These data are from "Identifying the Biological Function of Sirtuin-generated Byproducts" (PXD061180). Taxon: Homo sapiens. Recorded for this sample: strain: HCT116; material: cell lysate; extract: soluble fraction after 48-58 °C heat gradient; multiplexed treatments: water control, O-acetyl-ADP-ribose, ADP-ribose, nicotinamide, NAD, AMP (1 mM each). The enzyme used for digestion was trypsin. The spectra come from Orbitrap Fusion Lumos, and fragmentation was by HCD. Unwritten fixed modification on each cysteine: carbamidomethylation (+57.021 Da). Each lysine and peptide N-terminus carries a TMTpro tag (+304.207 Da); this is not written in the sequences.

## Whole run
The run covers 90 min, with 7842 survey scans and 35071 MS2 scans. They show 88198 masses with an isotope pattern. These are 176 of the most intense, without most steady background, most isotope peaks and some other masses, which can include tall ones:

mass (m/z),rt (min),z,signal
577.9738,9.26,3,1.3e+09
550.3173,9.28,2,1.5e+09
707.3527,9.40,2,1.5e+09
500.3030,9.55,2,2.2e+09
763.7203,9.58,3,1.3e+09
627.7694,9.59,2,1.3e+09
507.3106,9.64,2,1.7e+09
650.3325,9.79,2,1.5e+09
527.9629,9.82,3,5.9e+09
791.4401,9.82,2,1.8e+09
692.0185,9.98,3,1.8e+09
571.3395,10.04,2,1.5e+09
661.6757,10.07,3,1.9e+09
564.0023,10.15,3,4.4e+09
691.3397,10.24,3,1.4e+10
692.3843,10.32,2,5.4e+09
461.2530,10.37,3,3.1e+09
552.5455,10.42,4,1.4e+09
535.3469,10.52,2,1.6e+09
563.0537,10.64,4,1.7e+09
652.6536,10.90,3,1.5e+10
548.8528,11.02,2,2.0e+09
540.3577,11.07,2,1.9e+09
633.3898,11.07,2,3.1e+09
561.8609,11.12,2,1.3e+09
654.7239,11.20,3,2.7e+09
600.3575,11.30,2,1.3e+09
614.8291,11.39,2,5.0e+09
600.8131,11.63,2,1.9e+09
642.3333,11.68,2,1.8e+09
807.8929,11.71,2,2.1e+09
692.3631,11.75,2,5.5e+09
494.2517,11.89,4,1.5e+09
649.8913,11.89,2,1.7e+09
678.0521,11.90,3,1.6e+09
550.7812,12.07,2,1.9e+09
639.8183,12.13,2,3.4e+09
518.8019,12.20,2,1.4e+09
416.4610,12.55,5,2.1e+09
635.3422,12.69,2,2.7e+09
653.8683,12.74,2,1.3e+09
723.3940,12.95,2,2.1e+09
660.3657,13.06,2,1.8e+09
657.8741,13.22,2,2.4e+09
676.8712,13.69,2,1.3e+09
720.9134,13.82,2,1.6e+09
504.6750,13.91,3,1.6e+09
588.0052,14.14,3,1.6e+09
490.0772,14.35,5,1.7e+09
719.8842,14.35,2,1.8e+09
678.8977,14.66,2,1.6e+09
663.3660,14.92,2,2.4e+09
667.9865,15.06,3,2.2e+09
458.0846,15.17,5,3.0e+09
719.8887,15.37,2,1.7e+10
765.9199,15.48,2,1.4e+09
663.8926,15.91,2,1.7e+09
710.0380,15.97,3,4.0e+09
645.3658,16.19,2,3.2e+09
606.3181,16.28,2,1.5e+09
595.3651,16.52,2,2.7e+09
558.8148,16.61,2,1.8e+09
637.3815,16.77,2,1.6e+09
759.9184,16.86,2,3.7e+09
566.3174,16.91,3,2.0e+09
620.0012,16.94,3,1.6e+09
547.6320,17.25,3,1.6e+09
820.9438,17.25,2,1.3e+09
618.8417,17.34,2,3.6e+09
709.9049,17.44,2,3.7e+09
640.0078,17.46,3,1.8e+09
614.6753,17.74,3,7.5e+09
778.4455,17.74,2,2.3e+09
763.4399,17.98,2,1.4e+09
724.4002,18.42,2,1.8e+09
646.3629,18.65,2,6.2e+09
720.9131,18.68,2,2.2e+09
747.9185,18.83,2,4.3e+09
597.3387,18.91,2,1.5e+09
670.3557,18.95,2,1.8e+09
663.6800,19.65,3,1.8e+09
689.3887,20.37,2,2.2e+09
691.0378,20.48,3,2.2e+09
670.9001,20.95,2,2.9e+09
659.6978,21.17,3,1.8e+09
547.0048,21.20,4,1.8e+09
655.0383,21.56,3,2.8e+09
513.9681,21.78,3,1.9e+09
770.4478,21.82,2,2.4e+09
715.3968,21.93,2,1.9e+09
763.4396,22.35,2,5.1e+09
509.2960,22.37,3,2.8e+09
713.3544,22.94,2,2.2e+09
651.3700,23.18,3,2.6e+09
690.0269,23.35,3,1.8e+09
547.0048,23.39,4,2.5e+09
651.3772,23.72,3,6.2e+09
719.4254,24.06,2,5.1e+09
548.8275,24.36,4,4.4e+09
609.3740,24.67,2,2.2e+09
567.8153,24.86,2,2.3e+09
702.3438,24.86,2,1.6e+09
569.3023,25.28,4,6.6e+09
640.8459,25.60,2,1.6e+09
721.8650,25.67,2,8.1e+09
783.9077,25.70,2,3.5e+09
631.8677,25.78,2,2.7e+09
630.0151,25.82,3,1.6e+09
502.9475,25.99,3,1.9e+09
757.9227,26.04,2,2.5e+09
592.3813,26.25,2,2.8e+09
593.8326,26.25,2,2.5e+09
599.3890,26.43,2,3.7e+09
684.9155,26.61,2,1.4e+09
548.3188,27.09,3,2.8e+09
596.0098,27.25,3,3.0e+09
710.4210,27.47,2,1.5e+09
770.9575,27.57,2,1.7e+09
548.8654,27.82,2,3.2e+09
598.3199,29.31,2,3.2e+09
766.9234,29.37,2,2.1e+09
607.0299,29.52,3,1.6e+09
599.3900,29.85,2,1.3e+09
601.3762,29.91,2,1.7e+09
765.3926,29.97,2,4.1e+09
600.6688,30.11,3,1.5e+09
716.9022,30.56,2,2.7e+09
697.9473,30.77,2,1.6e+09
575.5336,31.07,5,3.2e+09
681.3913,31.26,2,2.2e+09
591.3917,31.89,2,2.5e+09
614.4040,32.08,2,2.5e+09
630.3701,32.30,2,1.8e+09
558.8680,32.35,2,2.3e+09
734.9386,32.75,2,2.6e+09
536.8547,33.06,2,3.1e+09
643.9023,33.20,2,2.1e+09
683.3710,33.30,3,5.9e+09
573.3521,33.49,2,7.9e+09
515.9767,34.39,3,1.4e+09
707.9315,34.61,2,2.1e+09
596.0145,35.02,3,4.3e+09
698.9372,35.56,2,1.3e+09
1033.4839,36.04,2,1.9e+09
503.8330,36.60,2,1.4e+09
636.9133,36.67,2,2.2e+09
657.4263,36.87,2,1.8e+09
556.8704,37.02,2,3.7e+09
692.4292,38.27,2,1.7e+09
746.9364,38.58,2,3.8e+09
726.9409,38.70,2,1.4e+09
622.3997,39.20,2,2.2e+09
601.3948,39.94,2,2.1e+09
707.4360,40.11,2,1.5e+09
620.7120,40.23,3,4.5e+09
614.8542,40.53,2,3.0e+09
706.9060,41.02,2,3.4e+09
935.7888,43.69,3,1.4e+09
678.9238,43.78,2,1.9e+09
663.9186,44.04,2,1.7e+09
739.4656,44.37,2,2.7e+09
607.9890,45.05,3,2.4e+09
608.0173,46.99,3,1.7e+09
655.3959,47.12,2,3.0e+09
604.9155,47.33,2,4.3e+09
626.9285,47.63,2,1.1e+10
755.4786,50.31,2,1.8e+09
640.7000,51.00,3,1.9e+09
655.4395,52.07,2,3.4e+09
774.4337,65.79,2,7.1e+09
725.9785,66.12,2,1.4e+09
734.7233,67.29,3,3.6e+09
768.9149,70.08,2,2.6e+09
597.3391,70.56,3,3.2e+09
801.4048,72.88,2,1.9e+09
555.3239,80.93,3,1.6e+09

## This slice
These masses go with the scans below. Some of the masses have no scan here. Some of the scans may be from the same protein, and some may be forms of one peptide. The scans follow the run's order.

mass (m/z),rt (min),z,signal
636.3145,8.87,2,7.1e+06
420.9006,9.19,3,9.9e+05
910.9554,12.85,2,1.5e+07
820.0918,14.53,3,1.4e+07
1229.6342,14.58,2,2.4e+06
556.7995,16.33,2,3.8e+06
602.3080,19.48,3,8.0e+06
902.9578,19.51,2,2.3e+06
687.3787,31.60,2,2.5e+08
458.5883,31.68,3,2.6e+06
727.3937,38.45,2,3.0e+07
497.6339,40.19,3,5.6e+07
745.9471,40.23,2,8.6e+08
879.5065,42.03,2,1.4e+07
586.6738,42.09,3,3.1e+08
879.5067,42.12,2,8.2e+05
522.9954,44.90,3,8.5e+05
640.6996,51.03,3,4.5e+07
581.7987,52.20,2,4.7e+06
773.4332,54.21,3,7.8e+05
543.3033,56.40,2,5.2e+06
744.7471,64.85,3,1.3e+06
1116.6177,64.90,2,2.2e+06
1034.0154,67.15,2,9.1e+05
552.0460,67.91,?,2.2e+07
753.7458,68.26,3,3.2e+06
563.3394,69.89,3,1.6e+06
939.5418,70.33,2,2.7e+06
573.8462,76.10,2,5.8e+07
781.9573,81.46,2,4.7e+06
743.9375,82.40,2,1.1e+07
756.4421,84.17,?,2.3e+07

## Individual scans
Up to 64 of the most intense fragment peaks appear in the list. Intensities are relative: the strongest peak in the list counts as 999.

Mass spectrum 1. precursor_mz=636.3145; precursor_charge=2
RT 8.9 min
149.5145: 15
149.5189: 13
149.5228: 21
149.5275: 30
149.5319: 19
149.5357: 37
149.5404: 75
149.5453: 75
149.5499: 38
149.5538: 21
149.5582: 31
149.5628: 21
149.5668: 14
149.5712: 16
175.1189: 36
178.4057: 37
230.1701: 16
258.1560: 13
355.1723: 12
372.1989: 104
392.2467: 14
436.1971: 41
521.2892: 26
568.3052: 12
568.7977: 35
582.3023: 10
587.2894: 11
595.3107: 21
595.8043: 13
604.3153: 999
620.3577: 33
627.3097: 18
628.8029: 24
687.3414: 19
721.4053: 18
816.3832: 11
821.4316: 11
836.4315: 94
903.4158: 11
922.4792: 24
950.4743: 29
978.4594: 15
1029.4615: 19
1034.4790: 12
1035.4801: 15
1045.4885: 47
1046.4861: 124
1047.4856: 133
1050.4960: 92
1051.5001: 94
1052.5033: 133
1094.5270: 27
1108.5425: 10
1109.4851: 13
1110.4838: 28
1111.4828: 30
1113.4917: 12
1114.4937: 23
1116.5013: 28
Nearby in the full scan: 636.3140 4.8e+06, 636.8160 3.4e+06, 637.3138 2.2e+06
Match: SEVTDNM[Oxidation]R
Confidence: highly likely, 90%
Annotation: y1 = 175.1189, y3 = 436.1971, b1 = 392.2467, b2 = 521.2892, b3 = 620.3577, b4 = 721.4053, b5 = 836.4315, b6 = 950.4743, y2-64 = 258.1560, y3-64 = 372.1989, y6-64 = 687.3414, y7-64 = 816.3832, a6 = 922.4792, precursor-64^2 = 604.3153, precursor-18^2 = 627.3097

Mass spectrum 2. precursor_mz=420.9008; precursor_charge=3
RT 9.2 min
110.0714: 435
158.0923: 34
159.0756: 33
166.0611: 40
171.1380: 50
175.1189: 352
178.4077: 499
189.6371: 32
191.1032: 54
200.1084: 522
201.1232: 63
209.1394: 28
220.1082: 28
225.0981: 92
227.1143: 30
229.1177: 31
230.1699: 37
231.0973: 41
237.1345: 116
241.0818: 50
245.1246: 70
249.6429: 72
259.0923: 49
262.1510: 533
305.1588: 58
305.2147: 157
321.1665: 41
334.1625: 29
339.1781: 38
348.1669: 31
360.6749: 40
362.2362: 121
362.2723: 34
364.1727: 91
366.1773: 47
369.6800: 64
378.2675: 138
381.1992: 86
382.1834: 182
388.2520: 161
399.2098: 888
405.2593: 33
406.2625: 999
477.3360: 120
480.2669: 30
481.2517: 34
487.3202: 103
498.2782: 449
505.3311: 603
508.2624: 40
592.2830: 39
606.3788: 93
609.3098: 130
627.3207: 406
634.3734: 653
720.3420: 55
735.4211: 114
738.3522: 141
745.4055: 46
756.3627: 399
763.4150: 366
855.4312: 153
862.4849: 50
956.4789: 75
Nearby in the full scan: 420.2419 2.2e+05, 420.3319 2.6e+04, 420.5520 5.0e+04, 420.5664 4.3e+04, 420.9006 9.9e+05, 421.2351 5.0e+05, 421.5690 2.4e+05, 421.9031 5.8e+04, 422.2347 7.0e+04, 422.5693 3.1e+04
Match: TVEEVHSR
Confidence: almost certain, 99%
Annotation: y1 = 175.1189, y2 = 262.1510, y3 = 399.2098, y3^2 = 200.1084, y4 = 498.2782, y4^2 = 249.6429, y5 = 627.3207, y6 = 756.3627, y7 = 855.4312, b1 = 406.2625, b2 = 505.3311, b3 = 634.3734, b4 = 763.4150, b5 = 862.4849, y1-17 = 158.0923, y2-17 = 245.1246, y3-18 = 381.1992, y3-17 = 382.1834, y3-18^2 = 191.1032, y4-18 = 480.2669, y4-17 = 481.2517, y5-18 = 609.3098, y5-18^2 = 305.1588, y6-18 = 738.3522, y6-18^2 = 369.6800, b2-18 = 487.3202, b4-18 = 745.4055, a1 = 378.2675, a2 = 477.3360, a3 = 606.3788, a4 = 735.4211, internal VE-28 = 201.1232, internal VH-28 = 209.1394, internal HS = 225.0981, internal VE = 229.1177, internal EE-28 = 231.0973, internal VH = 237.1345, internal EE-18 = 241.0818, internal EE = 259.0923, internal EVH-18 = 348.1669, internal EVH = 366.1773, Imm-H = 110.0714, whole tag = 305.2147

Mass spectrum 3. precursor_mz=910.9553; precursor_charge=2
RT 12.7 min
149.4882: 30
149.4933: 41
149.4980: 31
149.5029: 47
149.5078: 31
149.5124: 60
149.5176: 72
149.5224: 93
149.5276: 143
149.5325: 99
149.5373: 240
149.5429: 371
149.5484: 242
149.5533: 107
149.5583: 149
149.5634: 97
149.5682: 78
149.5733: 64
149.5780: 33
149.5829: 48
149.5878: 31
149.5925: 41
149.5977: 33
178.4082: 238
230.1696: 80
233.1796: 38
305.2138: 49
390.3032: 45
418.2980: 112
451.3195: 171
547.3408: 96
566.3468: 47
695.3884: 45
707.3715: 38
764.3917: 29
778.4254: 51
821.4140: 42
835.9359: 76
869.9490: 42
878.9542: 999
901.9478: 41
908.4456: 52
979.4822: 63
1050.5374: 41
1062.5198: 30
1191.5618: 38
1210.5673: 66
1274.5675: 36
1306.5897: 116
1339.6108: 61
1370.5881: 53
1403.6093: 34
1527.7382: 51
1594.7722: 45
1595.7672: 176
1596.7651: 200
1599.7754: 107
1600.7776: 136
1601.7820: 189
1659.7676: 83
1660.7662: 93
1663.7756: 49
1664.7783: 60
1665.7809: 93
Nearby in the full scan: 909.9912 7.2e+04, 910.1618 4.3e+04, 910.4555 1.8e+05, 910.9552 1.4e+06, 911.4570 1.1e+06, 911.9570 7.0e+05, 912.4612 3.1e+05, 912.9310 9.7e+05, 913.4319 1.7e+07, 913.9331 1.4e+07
Match: LECGGSAM[Oxidation]EDK
Confidence: highly likely, 90%
Annotation: y1 = 451.3195, y2 = 566.3468, y3 = 695.3884, y9 = 1274.5675, y10 = 1403.6093, b1 = 418.2980, b2 = 547.3408, b3 = 707.3715, b4 = 764.3917, b5 = 821.4140, b6 = 908.4456, b7 = 979.4822, b10 = 1370.5881, y4-64 = 778.4254, y8-64 = 1050.5374, y9-64 = 1210.5673, y10-64 = 1339.6108, b8-64 = 1062.5198, b9-64 = 1191.5618, b10-64 = 1306.5897, a1 = 390.3032, precursor-64^2 = 878.9542, precursor-18^2 = 901.9478, whole tag = 305.2138

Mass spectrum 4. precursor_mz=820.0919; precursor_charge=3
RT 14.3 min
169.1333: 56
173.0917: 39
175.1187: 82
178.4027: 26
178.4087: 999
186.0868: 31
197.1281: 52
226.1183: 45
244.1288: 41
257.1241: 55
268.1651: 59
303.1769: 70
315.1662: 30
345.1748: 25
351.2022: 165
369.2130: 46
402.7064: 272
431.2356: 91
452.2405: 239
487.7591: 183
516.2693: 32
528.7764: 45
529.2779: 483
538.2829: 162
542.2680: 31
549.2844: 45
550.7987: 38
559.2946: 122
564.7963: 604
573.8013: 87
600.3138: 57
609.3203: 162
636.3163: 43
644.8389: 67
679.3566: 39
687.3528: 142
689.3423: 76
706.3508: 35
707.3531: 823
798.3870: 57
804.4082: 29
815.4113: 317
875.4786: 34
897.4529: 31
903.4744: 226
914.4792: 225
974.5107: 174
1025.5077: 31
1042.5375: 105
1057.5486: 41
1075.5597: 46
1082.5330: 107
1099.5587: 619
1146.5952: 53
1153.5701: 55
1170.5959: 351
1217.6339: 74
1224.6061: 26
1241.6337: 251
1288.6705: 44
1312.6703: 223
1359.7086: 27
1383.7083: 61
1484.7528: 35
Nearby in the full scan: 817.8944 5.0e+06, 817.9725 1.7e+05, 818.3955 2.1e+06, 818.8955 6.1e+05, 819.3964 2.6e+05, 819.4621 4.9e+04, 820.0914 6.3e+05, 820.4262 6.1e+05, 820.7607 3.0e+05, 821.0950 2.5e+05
Match: EDSAPVATAAAAGQVQQQQQR
Confidence: almost certain, 99%
Annotation: y1 = 175.1187, y2 = 303.1769, y3 = 431.2356, y4 = 559.2946, y5 = 687.3528, y6 = 815.4113, y7 = 914.4792, y8 = 1042.5375, y9 = 1099.5587, y10 = 1170.5959, y11 = 1241.6337, y12 = 1312.6703, y13 = 1383.7083, y14 = 1484.7528, b2 = 549.2844, b3 = 636.3163, b4 = 707.3531, b5 = 804.4082, b6 = 903.4744, b7 = 974.5107, b8 = 1075.5597, b9 = 1146.5952, b10 = 1217.6339, b11 = 1288.6705, b12 = 1359.7086, y4-17 = 542.2680, y6-17 = 798.3870, y7-17 = 897.4529, y8-17 = 1025.5077, y9-17 = 1082.5330, y10-17 = 1153.5701, y11-17 = 1224.6061, b4-18 = 689.3423, b8-18 = 1057.5486, a4 = 679.3566, a6 = 875.4786, internal PV-28 = 169.1333, internal AT = 173.0917, internal GQ = 186.0868, internal PV = 197.1281, internal ATA-18 = 226.1183, internal ATA = 244.1288, internal QQ = 257.1241, internal APV = 268.1651, internal ATAA = 315.1662, internal PVAT = 369.2130

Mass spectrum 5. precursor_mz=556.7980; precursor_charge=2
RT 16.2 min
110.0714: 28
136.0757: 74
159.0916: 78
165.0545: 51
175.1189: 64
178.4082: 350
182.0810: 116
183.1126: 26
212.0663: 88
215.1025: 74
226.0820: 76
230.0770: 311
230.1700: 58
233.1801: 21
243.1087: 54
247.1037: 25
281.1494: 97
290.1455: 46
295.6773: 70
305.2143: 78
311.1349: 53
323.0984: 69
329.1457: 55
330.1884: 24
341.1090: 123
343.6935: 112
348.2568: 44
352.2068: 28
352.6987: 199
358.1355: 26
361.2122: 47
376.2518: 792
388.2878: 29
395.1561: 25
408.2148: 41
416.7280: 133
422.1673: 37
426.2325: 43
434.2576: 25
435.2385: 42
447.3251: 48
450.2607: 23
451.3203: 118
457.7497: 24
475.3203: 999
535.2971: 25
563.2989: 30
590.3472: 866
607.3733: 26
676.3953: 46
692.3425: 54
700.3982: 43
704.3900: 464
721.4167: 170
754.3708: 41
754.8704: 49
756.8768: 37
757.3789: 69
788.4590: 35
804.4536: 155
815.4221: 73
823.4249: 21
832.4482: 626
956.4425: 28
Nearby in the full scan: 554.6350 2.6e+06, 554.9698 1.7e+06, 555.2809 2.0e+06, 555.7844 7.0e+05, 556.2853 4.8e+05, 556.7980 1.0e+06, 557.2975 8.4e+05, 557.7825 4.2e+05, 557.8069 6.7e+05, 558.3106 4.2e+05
Match: AVDNQVY
Confidence: almost certain, 99%
Annotation: y1 = 182.0810, y2 = 281.1494, b1 = 376.2518, b2 = 475.3203, b3 = 590.3472, b4 = 704.3900, b5 = 832.4482, b5-17 = 815.4221, a1 = 348.2568, a2 = 447.3251, a4 = 676.3953, a5 = 804.4536, internal VD = 215.1025, internal DN = 230.0770, internal NQ = 243.1087, internal VDN = 329.1457, internal DNQ = 358.1355, Imm-Y = 136.0757, whole tag = 305.2143

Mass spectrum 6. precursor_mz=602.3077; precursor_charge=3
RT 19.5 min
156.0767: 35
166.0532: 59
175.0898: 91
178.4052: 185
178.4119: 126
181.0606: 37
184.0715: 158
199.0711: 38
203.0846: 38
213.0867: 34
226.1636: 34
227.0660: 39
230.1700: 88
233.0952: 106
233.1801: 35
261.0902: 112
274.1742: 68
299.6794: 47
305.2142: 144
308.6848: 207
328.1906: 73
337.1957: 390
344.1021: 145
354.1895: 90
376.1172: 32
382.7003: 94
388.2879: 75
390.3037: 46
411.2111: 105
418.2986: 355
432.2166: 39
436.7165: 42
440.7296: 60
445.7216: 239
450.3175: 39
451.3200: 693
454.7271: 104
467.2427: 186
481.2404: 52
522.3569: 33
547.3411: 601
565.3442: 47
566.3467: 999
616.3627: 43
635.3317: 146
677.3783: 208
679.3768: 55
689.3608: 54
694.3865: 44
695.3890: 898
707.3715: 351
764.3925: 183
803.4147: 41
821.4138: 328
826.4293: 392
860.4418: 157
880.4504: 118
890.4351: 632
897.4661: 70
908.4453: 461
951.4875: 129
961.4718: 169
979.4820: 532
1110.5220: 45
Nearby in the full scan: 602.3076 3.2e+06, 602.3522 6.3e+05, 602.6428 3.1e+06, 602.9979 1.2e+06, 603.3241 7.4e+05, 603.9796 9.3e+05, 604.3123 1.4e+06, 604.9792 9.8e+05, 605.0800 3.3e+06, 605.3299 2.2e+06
Compared with scan 3, the neutral mass is about 15.99 Da lighter. The peaks in common include scan 3's b3, b4, b5, b6, b7, y1, y2 and y3.
Match: LECGGSAMEDK
Confidence: almost certain, 99%
Annotation: y1 = 451.3200, y1^2 = 226.1636, y2 = 566.3467, y3 = 695.3890, y4 = 826.4293, y5 = 897.4661, b1 = 418.2986, b2 = 547.3411, b3 = 707.3715, b4 = 764.3925, b5 = 821.4138, b6 = 908.4453, b7 = 979.4820, b8 = 1110.5220, y3-18 = 677.3783, b3-18 = 689.3608, b6-18 = 890.4351, b7-18 = 961.4718, a1 = 390.3037, a3 = 679.3768, a6 = 880.4504, a7 = 951.4875, internal AM-28 = 175.0898, internal AM = 203.0846, internal ME-28 = 233.0952, internal ME = 261.0902, internal MED = 376.1172, whole tag = 305.2142

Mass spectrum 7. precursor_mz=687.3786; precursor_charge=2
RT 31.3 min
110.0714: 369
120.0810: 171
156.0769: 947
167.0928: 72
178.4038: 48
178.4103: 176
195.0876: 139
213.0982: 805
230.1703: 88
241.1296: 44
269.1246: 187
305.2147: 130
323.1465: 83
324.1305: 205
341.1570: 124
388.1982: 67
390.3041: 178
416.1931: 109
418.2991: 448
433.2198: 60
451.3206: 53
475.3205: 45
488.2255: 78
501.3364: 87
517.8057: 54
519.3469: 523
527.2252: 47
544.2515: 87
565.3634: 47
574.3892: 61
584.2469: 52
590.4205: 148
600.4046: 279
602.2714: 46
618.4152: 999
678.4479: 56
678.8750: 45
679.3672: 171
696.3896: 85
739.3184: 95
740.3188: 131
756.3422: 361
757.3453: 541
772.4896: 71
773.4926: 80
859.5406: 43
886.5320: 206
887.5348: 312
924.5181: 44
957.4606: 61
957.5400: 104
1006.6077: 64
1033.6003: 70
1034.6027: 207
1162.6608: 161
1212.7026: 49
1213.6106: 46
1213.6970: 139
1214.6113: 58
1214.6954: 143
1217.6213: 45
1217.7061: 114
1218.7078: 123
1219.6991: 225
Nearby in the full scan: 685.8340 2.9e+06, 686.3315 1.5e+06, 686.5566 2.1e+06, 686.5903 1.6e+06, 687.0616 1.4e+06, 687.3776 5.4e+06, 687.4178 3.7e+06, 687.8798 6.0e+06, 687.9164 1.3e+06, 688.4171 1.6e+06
Match: ITVPGNFQGH
Confidence: almost certain, 99%
Annotation: y1 = 156.0769, y2 = 213.0982, y3 = 341.1570, y4 = 488.2255, y5 = 602.2714, y7 = 756.3422, b1 = 418.2991, b2 = 519.3469, b3 = 618.4152, b5 = 772.4896, b6 = 886.5320, b7 = 1033.6003, y2-18 = 195.0876, y3-18 = 323.1465, y3-17 = 324.1305, y7-17 = 739.3184, b2-18 = 501.3364, b3-18 = 600.4046, a1 = 390.3041, a3 = 590.4205, internal PGN = 269.1246, internal PGNF = 416.1931, internal PGNFQ = 544.2515, Imm-H = 110.0714, Imm-F = 120.0810, whole tag = 305.2147

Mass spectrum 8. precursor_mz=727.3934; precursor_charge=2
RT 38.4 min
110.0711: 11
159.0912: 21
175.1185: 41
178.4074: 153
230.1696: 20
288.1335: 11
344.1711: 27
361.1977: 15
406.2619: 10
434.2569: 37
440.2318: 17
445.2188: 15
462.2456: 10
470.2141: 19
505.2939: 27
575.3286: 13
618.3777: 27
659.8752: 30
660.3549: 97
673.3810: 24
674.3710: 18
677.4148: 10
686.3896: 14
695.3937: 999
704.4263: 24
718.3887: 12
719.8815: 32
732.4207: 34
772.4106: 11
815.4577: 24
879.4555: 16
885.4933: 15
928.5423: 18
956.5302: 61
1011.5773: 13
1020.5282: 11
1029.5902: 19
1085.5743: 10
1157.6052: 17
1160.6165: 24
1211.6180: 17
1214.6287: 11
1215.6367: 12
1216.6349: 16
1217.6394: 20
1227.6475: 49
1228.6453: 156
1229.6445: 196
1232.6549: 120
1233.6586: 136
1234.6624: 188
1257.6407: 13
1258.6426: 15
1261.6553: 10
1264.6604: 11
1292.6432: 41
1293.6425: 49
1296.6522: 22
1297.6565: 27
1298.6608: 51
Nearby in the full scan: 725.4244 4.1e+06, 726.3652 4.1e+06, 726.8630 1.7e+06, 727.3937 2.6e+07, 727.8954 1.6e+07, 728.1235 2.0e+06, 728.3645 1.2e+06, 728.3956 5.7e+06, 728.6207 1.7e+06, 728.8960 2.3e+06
Match: EALNM[Oxidation]LTWR
Confidence: highly likely, 90%
Annotation: y1 = 175.1185, y2 = 361.1977, y3 = 462.2456, y4 = 575.3286, y8 = 1020.5282, b1 = 434.2569, b2 = 505.2939, b3 = 618.3777, b4 = 732.4207, b5 = 879.4555, y2-17 = 344.1711, y3-17 = 445.2188, y6-64 = 772.4106, y7-64 = 885.4933, y8-64 = 956.5302, b5-64 = 815.4577, b6-64 = 928.5423, b7-64 = 1029.5902, b8-18 = 1261.6553, a1 = 406.2619, a4 = 704.4263, precursor-64^2 = 695.3937, precursor-18^2 = 718.3887, Imm-W = 159.0912

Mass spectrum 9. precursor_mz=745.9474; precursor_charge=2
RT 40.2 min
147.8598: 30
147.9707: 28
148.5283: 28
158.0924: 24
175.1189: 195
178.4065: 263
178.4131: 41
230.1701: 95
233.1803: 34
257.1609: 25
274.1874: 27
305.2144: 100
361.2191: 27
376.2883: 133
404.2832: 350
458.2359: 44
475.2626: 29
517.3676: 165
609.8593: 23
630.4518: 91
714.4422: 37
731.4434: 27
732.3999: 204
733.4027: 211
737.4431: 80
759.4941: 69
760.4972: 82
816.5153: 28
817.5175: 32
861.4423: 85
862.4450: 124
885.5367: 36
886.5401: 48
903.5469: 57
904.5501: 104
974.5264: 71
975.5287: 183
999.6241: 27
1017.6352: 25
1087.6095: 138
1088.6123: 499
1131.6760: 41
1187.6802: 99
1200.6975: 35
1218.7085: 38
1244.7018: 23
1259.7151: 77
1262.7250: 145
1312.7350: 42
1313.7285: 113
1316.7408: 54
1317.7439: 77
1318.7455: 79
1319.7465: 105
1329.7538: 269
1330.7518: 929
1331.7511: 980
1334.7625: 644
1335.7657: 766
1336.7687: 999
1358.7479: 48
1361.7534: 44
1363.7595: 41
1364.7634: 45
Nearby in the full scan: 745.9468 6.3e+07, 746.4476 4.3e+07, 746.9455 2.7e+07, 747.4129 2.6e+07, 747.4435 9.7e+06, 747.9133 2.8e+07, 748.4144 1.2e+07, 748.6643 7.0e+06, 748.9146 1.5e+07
Match: VLIEGSINSVR
Confidence: almost certain, 99%
Annotation: y1 = 175.1189, y2 = 274.1874, y3 = 361.2191, y4 = 475.2626, y7 = 732.3999, y8 = 861.4423, y9 = 974.5264, y10 = 1087.6095, b1 = 404.2832, b2 = 517.3676, b3 = 630.4518, b4 = 759.4941, b5 = 816.5153, b6 = 903.5469, y1-17 = 158.0924, y2-17 = 257.1609, y4-17 = 458.2359, b6-18 = 885.5367, a1 = 376.2883, whole tag = 305.2144

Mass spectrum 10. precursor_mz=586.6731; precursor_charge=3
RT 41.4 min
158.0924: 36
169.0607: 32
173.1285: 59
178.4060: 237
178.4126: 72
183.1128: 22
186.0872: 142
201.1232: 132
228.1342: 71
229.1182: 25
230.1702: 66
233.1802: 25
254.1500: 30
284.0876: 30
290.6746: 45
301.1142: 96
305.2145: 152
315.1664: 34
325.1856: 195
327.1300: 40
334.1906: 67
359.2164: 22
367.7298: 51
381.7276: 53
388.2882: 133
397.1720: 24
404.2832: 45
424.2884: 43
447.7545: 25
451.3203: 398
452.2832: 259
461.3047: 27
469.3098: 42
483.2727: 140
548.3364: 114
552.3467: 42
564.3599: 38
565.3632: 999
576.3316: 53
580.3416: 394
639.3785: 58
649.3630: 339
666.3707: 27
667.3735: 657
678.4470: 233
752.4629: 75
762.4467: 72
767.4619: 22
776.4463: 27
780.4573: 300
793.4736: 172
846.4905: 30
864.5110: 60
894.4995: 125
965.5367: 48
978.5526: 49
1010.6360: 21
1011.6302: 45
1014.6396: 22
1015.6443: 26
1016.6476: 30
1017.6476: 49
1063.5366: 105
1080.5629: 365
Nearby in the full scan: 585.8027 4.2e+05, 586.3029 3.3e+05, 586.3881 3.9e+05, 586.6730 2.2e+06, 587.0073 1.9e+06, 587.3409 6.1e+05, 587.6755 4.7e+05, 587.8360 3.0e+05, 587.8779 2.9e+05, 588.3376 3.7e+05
Match: FQSLNADINK
Confidence: almost certain, 99%
Annotation: y1 = 451.3203, y2 = 565.3632, y3 = 678.4470, y4 = 793.4736, y5 = 864.5110, y6 = 978.5526, b1 = 452.2832, b2 = 580.3416, b3 = 667.3735, b4 = 780.4573, b5 = 894.4995, b6 = 965.5367, b7 = 1080.5629, y2-17 = 548.3364, y4-17 = 776.4463, b3-18 = 649.3630, b4-18 = 762.4467, b7-17 = 1063.5366, a1 = 424.2884, a2 = 552.3467, a3 = 639.3785, a4 = 752.4629, internal NA-28 = 158.0924, internal SL-28 = 173.1285, internal SL-18 = 183.1128, internal NA = 186.0872, internal SL = 201.1232, internal LN = 228.1342, internal DI = 229.1182, internal NAD = 301.1142, internal SLN = 315.1664, whole tag = 305.2145

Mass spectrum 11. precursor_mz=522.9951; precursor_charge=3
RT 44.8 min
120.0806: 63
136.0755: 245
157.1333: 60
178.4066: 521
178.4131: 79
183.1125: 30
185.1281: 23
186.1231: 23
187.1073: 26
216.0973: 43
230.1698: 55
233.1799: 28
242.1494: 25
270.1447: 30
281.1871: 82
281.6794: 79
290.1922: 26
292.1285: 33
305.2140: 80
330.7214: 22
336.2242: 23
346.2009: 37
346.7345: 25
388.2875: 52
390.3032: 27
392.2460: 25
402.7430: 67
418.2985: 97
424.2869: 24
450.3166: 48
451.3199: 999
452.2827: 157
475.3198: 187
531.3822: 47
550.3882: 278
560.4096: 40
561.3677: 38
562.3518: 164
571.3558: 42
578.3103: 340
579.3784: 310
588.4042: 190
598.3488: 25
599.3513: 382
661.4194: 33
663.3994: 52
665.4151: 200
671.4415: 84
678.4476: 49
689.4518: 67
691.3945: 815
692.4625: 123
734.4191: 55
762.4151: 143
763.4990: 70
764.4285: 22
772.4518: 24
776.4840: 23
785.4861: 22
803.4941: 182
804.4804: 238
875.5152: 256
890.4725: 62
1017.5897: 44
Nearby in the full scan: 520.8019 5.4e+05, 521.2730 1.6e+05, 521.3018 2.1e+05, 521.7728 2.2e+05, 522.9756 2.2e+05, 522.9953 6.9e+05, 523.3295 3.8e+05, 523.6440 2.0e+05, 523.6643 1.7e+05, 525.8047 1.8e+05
Match: SGELLALQK
Confidence: almost certain, 99%
Annotation: y1 = 451.3199, y2 = 579.3784, y2^2 = 290.1922, y3 = 692.4625, y3^2 = 346.7345, y4 = 763.4990, b1 = 392.2460, b3 = 578.3103, b4 = 691.3945, b5 = 804.4804, b6 = 875.5152, y2-18 = 561.3677, y2-17 = 562.3518, y2-17^2 = 281.6794, a4 = 663.3994, a5 = 776.4840, internal LA-28 = 157.1333, internal LA = 185.1281, internal LQ = 242.1494, whole tag = 305.2140

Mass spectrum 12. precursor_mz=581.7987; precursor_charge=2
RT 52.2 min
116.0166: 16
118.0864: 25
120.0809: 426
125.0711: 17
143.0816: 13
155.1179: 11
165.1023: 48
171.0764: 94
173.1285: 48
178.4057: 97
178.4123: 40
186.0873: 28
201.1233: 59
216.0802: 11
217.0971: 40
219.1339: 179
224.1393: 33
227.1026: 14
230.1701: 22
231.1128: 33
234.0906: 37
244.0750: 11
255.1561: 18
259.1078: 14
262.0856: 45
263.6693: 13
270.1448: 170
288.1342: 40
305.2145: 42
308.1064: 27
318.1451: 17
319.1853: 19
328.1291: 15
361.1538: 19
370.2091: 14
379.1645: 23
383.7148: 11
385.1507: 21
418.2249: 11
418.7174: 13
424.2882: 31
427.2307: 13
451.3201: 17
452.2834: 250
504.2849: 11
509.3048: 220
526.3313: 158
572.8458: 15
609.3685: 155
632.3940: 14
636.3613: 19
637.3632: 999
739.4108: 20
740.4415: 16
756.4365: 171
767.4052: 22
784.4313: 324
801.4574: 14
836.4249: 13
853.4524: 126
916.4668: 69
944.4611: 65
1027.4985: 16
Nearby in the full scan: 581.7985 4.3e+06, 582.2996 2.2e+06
Match: FGQFCTV
Confidence: almost certain, 99%
Annotation: y1 = 118.0864, y2 = 219.1339, y3 = 379.1645, b1 = 452.2834, b2 = 509.3048, b3 = 637.3632, b4 = 784.4313, b5 = 944.4611, y2-18 = 201.1233, y3-18 = 361.1538, b4-17 = 767.4052, b6-18 = 1027.4985, a1 = 424.2882, a3 = 609.3685, a4 = 756.4365, a5 = 916.4668, internal GQ = 186.0873, internal CT-28 = 234.0906, internal CT-18 = 244.0750, internal CT = 262.0856, internal FC = 308.1064, Imm-F = 120.0809, whole tag = 305.2145

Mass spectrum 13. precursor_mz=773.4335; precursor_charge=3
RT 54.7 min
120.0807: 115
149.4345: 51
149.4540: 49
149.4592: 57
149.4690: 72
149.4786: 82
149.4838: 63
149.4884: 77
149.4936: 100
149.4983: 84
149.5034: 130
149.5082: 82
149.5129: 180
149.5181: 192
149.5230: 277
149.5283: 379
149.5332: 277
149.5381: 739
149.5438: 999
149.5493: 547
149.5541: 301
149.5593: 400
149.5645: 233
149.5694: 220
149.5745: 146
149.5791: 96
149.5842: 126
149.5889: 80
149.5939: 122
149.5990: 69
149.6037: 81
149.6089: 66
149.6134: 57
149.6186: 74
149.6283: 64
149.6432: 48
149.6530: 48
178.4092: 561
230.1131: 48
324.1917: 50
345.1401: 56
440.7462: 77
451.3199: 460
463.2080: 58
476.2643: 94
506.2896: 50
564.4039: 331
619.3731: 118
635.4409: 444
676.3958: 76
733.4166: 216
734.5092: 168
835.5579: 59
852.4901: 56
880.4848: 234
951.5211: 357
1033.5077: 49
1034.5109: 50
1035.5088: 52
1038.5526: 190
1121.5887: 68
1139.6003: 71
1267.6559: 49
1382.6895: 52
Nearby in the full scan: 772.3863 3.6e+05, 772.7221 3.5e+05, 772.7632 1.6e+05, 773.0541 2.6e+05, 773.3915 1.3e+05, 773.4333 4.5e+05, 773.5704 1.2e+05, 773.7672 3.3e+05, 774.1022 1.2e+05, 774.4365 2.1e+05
Match: NSLGGFASTQDTTVALK
Confidence: almost certain, 99%
Annotation: y1 = 451.3199, y2 = 564.4039, y3 = 635.4409, y4 = 734.5092, y5 = 835.5579, b2 = 506.2896, b3 = 619.3731, b4 = 676.3958, b5 = 733.4166, b6 = 880.4848, b7 = 951.5211, b8 = 1038.5526, b9 = 1139.6003, b10 = 1267.6559, b11 = 1382.6895, b9-18 = 1121.5887, a6 = 852.4901, internal TQD = 345.1401, Imm-F = 120.0807

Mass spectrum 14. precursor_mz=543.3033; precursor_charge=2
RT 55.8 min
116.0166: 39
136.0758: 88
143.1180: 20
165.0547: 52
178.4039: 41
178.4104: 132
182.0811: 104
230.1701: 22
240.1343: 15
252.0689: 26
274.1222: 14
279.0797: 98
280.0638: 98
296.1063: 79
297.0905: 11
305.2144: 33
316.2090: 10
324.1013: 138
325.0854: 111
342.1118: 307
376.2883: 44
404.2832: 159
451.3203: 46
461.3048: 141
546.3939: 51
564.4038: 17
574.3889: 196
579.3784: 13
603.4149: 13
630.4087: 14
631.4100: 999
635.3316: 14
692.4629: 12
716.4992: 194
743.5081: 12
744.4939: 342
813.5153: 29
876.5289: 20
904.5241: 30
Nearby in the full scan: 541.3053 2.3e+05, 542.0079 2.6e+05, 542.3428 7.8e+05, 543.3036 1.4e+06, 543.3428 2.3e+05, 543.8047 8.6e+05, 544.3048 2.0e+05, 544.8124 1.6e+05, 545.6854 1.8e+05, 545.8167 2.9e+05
Match: VGLGICY
Confidence: almost certain, 99%
Annotation: y1 = 182.0811, y2 = 342.1118, b1 = 404.2832, b2 = 461.3048, b3 = 574.3889, b4 = 631.4100, b5 = 744.4939, b6 = 904.5241, y2-18 = 324.1013, a1 = 376.2883, a3 = 546.3939, a4 = 603.4149, a5 = 716.4992, a6 = 876.5289, internal IC = 274.1222, Imm-Y = 136.0758, whole tag = 305.2144

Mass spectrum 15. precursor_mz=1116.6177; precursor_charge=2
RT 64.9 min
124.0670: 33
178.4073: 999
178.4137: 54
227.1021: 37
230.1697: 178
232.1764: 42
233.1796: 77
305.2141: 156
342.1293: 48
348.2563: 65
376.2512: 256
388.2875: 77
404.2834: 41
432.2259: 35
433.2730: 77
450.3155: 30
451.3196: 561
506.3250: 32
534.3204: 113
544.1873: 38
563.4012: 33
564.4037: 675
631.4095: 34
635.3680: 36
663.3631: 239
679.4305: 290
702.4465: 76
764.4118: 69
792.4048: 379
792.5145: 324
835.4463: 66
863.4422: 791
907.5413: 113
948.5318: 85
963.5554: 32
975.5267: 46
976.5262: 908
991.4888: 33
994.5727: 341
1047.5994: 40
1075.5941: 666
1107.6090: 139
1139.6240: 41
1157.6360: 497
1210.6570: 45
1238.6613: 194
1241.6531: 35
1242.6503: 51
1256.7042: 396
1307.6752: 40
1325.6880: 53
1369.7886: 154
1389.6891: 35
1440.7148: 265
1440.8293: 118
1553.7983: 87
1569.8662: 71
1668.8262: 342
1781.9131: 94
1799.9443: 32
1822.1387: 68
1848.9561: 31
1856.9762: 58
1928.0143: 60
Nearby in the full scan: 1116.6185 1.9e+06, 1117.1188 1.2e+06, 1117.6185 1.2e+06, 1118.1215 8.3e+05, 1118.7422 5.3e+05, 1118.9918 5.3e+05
Match: AGTEEAIVYSDIDLK
Confidence: almost certain, 99%
Annotation: y1 = 451.3196, y2 = 564.4037, y3 = 679.4305, y4 = 792.5145, y5 = 907.5413, y6 = 994.5727, y7 = 1157.6360, y8 = 1256.7042, y9 = 1369.7886, y10 = 1440.8293, y11 = 1569.8662, y13 = 1799.9443, y14 = 1856.9762, b1 = 376.2512, b2 = 433.2730, b3 = 534.3204, b4 = 663.3631, b5 = 792.4048, b6 = 863.4422, b7 = 976.5262, b8 = 1075.5941, b9 = 1238.6613, b10 = 1325.6880, b11 = 1440.7148, b12 = 1553.7983, b13 = 1668.8262, b14 = 1781.9131, y7-18 = 1139.6240, b10-18 = 1307.6752, a1 = 348.2563, a3 = 506.3250, a4 = 635.3680, a5 = 764.4118, a6 = 835.4463, a7 = 948.5318, a8 = 1047.5994, a9 = 1210.6570, precursor-18^2 = 1107.6090, whole tag = 305.2141

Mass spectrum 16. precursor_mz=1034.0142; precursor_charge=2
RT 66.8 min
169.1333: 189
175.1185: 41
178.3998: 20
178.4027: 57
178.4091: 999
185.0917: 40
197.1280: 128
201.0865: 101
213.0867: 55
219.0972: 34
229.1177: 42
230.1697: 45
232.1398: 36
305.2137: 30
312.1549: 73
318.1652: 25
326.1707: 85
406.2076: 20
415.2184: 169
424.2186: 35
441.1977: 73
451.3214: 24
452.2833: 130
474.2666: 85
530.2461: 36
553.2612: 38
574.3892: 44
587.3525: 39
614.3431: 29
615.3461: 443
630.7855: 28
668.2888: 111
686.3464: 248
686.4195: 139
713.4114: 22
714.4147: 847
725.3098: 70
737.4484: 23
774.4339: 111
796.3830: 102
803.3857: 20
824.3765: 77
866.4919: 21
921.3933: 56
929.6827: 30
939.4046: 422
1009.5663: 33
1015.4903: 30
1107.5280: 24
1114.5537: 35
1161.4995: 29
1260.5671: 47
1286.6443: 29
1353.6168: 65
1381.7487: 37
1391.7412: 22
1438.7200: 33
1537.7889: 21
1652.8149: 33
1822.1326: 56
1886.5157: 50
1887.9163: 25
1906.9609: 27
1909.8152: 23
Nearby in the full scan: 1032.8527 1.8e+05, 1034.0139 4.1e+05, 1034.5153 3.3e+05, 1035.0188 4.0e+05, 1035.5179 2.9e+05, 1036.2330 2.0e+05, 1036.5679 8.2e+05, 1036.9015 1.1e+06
Match: FYVPPTQEDGVDPVEA
Confidence: almost certain, 99%
Annotation: y2 = 219.0972, y3 = 318.1652, y4 = 415.2184, y5 = 530.2461, y13 = 1353.6168, b1 = 452.2833, b2 = 615.3461, b3 = 714.4147, b6 = 1009.5663, b10 = 1438.7200, b11 = 1537.7889, b12 = 1652.8149, y2-18 = 201.0865, a2 = 587.3525, a3 = 686.4195, internal VDP = 312.1549, internal PVE = 326.1707, internal PPTQ = 424.2186, internal DPVE = 441.1977, internal PPTQE = 553.2612, internal PPTQED = 668.2888, whole tag = 305.2137

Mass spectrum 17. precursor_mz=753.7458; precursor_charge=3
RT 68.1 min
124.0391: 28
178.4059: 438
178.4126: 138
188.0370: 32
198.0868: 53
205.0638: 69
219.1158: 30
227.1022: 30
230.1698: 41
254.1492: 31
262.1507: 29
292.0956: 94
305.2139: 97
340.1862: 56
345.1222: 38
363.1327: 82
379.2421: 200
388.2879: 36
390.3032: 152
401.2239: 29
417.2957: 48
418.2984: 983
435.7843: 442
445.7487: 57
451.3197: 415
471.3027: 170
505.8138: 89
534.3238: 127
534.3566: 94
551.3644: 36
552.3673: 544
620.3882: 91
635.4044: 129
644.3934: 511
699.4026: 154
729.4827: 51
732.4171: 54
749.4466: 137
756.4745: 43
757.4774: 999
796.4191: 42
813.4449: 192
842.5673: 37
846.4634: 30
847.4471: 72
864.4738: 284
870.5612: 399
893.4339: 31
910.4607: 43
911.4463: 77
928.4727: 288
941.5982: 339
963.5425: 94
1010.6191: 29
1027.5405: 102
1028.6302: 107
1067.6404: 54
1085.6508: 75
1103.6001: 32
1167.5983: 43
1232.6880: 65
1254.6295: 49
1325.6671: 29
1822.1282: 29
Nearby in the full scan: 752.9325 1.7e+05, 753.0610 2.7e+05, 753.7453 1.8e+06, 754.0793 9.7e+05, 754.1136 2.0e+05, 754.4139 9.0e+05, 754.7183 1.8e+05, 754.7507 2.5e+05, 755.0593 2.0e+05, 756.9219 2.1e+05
Match: IPELLASGM[Oxidation]VDNM[Oxidation]TK
Confidence: almost certain, 99%
Annotation: y1 = 451.3197, y2 = 552.3673, y3 = 699.4026, y4 = 813.4449, y5 = 928.4727, y6 = 1027.5405, b1 = 418.2984, b3 = 644.3934, b4 = 757.4774, b5 = 870.5612, b6 = 941.5982, b7 = 1028.6302, b8 = 1085.6508, b9 = 1232.6880, y2-18 = 534.3566, y3-64 = 635.4044, y4-64 = 749.4466, y4-17 = 796.4191, y5-64 = 864.4738, y5-18 = 910.4607, y5-17 = 911.4463, y6-64 = 963.5425, y8-64 = 1167.5983, y9-64 = 1254.6295, y10-64 = 1325.6671, b7-18 = 1010.6191, b8-18 = 1067.6404, a1 = 390.3032, a4 = 729.4827, a5 = 842.5673, precursor-64^3 = 732.4171, internal GM[Oxidation] = 205.0638, internal PE = 227.1022, internal SGM[Oxidation] = 292.0956, internal PEL = 340.1862, internal NM[Oxidation]T-18 = 345.1222, internal NM[Oxidation]T = 363.1327, whole tag = 305.2139

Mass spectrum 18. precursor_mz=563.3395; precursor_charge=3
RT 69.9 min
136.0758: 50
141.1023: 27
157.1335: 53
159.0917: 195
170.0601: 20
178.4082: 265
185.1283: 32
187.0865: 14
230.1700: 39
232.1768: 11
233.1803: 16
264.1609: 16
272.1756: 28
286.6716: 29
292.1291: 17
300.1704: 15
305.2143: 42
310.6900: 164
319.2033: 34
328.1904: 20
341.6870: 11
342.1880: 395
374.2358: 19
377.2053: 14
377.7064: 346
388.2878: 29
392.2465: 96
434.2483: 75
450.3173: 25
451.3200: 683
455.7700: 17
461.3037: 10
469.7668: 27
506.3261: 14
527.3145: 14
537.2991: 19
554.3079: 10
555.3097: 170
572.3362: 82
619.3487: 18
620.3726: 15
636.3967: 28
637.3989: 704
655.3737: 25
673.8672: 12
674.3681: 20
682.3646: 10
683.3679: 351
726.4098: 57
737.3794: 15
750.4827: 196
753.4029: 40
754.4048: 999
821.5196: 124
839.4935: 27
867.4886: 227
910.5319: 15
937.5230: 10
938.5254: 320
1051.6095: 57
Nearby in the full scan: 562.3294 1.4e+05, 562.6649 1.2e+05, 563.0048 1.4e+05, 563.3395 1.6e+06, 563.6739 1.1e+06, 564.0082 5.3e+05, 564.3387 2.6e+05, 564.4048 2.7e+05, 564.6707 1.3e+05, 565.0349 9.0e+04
Match: SYQALALWK
Confidence: almost certain, 99%
Annotation: y1 = 451.3200, y2 = 637.3989, y2^2 = 319.2033, y3 = 750.4827, y4 = 821.5196, b1 = 392.2465, b2 = 555.3097, b3 = 683.3679, b4 = 754.4048, b5 = 867.4886, b6 = 938.5254, b7 = 1051.6095, y2-17 = 620.3726, y2-17^2 = 310.6900, b2-18 = 537.2991, b4-17 = 737.3794, a2 = 527.3145, a3 = 655.3737, a4 = 726.4098, a5 = 839.4935, a6 = 910.5319, internal AL-28 = 157.1335, internal AL = 185.1283, internal LW-28 = 272.1756, internal YQ = 292.1291, internal LW = 300.1704, Imm-Y = 136.0758, Imm-W = 159.0917, whole tag = 305.2143

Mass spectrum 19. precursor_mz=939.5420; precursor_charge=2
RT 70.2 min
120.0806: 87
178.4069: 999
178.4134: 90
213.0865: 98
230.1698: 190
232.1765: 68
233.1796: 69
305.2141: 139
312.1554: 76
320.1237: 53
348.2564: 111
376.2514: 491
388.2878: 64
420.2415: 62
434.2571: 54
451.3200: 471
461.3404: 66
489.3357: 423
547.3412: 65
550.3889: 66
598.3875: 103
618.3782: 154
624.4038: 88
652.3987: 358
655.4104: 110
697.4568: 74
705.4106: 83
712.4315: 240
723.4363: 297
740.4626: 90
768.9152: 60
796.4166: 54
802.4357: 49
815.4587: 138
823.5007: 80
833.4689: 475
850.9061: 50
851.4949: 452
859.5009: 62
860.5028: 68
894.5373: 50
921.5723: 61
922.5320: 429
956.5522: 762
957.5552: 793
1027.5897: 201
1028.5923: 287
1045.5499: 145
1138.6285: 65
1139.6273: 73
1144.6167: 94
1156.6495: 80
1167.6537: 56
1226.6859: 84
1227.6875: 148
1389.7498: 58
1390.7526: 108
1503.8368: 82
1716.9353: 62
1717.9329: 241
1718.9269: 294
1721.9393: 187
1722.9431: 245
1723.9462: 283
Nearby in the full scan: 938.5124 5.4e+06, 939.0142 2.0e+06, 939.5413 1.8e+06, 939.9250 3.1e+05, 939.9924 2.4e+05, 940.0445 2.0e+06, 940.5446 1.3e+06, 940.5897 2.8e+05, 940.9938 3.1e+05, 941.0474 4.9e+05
Match: ALYAQAPFGGFK
Confidence: almost certain, 99%
Annotation: y1 = 451.3200, y2 = 598.3875, y3 = 655.4104, y4 = 712.4315, y5 = 859.5009, y6 = 956.5522, y7 = 1027.5897, y9 = 1226.6859, y10 = 1389.7498, b1 = 376.2514, b2 = 489.3357, b3 = 652.3987, b4 = 723.4363, b5 = 851.4949, b6 = 922.5320, y8-17 = 1138.6285, a1 = 348.2564, a2 = 461.3404, a3 = 624.4038, a5 = 823.5007, a6 = 894.5373, Imm-F = 120.0806, whole tag = 305.2141, y5+i = 860.5028, y6+i = 957.5552, y8-17+i = 1139.6273

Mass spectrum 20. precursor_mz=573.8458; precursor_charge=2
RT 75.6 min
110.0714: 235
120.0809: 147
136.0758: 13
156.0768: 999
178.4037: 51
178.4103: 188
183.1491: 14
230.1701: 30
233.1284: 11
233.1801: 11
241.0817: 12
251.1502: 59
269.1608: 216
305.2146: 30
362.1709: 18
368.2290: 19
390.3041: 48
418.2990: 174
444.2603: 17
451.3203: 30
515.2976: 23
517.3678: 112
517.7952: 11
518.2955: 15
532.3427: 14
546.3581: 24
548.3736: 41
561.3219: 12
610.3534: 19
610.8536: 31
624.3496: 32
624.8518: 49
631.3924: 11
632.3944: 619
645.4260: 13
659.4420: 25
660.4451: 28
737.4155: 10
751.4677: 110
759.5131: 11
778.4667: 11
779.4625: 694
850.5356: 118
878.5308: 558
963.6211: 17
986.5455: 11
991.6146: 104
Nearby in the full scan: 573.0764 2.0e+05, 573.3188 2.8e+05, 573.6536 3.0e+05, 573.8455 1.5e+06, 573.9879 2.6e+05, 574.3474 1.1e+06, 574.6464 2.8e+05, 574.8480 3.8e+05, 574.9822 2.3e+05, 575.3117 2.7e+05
Match: LVDFVIH
Confidence: almost certain, 99%
Annotation: y1 = 156.0768, y2 = 269.1608, y3 = 368.2290, y4 = 515.2976, b1 = 418.2990, b2 = 517.3678, b3 = 632.3944, b4 = 779.4625, b5 = 878.5308, b6 = 991.6146, y2-18 = 251.1502, a1 = 390.3041, a4 = 751.4677, a5 = 850.5356, a6 = 963.6211, internal VDF = 362.1709, Imm-H = 110.0714, Imm-F = 120.0809, whole tag = 305.2146

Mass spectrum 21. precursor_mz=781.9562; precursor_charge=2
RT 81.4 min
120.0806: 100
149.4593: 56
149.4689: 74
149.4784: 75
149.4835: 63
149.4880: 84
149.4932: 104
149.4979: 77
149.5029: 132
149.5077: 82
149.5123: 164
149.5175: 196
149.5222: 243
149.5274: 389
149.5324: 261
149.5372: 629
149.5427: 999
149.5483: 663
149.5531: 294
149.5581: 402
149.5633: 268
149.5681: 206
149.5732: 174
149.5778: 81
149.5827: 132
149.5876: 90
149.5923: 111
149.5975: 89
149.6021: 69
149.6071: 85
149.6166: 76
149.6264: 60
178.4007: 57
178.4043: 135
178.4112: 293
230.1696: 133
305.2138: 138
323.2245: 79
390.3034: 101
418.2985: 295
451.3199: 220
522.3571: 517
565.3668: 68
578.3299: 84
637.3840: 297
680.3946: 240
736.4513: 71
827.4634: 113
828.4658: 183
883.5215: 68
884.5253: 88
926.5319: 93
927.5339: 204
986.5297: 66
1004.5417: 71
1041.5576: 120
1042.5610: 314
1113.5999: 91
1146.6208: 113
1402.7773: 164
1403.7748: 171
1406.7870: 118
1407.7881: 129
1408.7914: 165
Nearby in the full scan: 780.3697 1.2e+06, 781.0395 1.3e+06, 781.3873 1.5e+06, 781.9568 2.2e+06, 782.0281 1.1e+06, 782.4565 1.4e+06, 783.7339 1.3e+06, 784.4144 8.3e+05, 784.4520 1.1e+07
Match: LFDFVN[Deamidated]AK
Confidence: almost certain, 99%
Annotation: y1 = 451.3199, y2 = 522.3571, y3 = 637.3840, y4 = 736.4513, y5 = 883.5215, b1 = 418.2985, b2 = 565.3668, b3 = 680.3946, b4 = 827.4634, b5 = 926.5319, b6 = 1041.5576, a1 = 390.3034, Imm-F = 120.0806, whole tag = 305.2138

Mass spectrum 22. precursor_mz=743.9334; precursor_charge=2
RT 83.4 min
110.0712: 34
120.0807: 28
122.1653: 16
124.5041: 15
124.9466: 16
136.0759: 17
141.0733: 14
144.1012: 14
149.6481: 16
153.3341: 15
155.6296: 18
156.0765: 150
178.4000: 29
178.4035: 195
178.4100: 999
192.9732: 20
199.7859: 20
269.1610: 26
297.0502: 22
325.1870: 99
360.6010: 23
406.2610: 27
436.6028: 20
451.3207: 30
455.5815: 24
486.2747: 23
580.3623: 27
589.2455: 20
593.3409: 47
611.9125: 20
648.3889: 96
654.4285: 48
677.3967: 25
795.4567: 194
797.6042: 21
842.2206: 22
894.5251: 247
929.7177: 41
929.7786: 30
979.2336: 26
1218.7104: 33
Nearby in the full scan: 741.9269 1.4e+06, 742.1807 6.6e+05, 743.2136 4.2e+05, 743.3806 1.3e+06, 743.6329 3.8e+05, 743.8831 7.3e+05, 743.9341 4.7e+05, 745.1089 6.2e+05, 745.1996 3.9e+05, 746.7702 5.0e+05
Match: TLEFVPINLH
Confidence: almost certain, 99%
Annotation: y1 = 156.0765, y2 = 269.1610, y5 = 593.3409, b1 = 406.2610, b3 = 648.3889, b4 = 795.4567, b5 = 894.5251, b8 = 1218.7104, internal PIN = 325.1870, Imm-H = 110.0712, Imm-F = 120.0807

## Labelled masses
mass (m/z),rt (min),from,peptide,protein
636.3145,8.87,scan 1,SEVTDNM[Oxidation]R,ALDH1A3
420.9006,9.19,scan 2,TVEEVHSR,SERPINB1
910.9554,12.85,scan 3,LECGGSAM[Oxidation]EDK,ALDH1A3
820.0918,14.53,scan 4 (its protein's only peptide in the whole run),EDSAPVATAAAAGQVQQQQQR,PPP1R14C (rests on one peptide)
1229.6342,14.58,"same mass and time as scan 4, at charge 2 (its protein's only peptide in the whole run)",EDSAPVATAAAAGQVQQQQQR,PPP1R14C (rests on one peptide)
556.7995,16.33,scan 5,AVDNQVY,NIT2
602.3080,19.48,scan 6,LECGGSAMEDK,ALDH1A3
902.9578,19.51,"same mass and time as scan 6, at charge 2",LECGGSAMEDK,ALDH1A3
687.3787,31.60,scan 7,ITVPGNFQGH,SSRP1
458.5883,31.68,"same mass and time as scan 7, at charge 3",ITVPGNFQGH,SSRP1
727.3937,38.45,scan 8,EALNM[Oxidation]LTWR,CD109
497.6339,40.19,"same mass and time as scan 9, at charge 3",VLIEGSINSVR,ARPC4
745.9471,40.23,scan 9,VLIEGSINSVR,ARPC4
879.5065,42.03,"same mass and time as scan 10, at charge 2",FQSLNADINK,SERPINB1
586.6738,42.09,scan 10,FQSLNADINK,SERPINB1
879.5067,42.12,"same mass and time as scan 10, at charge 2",FQSLNADINK,SERPINB1
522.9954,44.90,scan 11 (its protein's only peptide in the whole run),SGELLALQK,CNTRL (rests on one peptide)
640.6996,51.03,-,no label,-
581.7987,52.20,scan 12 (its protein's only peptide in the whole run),FGQFCTV,PMPCA (rests on one peptide)
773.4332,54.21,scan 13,NSLGGFASTQDTTVALK,CD109
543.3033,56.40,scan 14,VGLGICY,NIT2
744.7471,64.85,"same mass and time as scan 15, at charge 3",AGTEEAIVYSDIDLK,NIT2
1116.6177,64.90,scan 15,AGTEEAIVYSDIDLK,NIT2
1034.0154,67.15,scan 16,FYVPPTQEDGVDPVEA,SSRP1
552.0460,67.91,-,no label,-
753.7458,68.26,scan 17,IPELLASGM[Oxidation]VDNM[Oxidation]TK,SERPINB1
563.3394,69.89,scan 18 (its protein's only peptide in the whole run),SYQALALWK,NUP155 (rests on one peptide)
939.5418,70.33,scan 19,ALYAQAPFGGFK,ALDH1A3
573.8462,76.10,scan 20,LVDFVIH,ARPC4
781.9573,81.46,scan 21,LFDFVN[Deamidated]AK,SSRP1
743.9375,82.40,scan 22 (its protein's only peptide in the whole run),TLEFVPINLH,INPP4B (rests on one peptide)
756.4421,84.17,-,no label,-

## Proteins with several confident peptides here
- Scans 1, 3, 6 and 19: 3 peptides of Retinaldehyde dehydrogenase 3 (ALDH1A3, P47895). These scans cover residues 379-389, 399-406 and 470-481 of its 512 residues.
- Scans 2, 10 and 17: 3 peptides of Leukocyte elastase inhibitor (SERPINB1, P30740). These scans cover residues 62-79 and 144-158 of its 379 residues.
- Scans 5, 14 and 15: 3 peptides of Omega-amidase NIT2 (NIT2, Q9NQR4). These scans cover residues 148-154, 196-202 and 235-249 of its 276 residues.
- Scans 7, 16 and 21: 3 peptides of FACT complex subunit SSRP1 (SSRP1, Q08945). These scans cover residues 165-180, 326-335 and 414-421 of its 709 residues.
- Scans 8 and 13: 2 peptides of CD109 antigen (CD109, Q6YHK3). These scans cover residues 1106-1114 and 1173-1189 of its 1445 residues.
- Scans 9 and 20: 2 peptides of Actin-related protein 2/3 complex subunit 4 (ARPC4, P59998). These scans cover residues 61-71 and 131-137 of its 168 residues.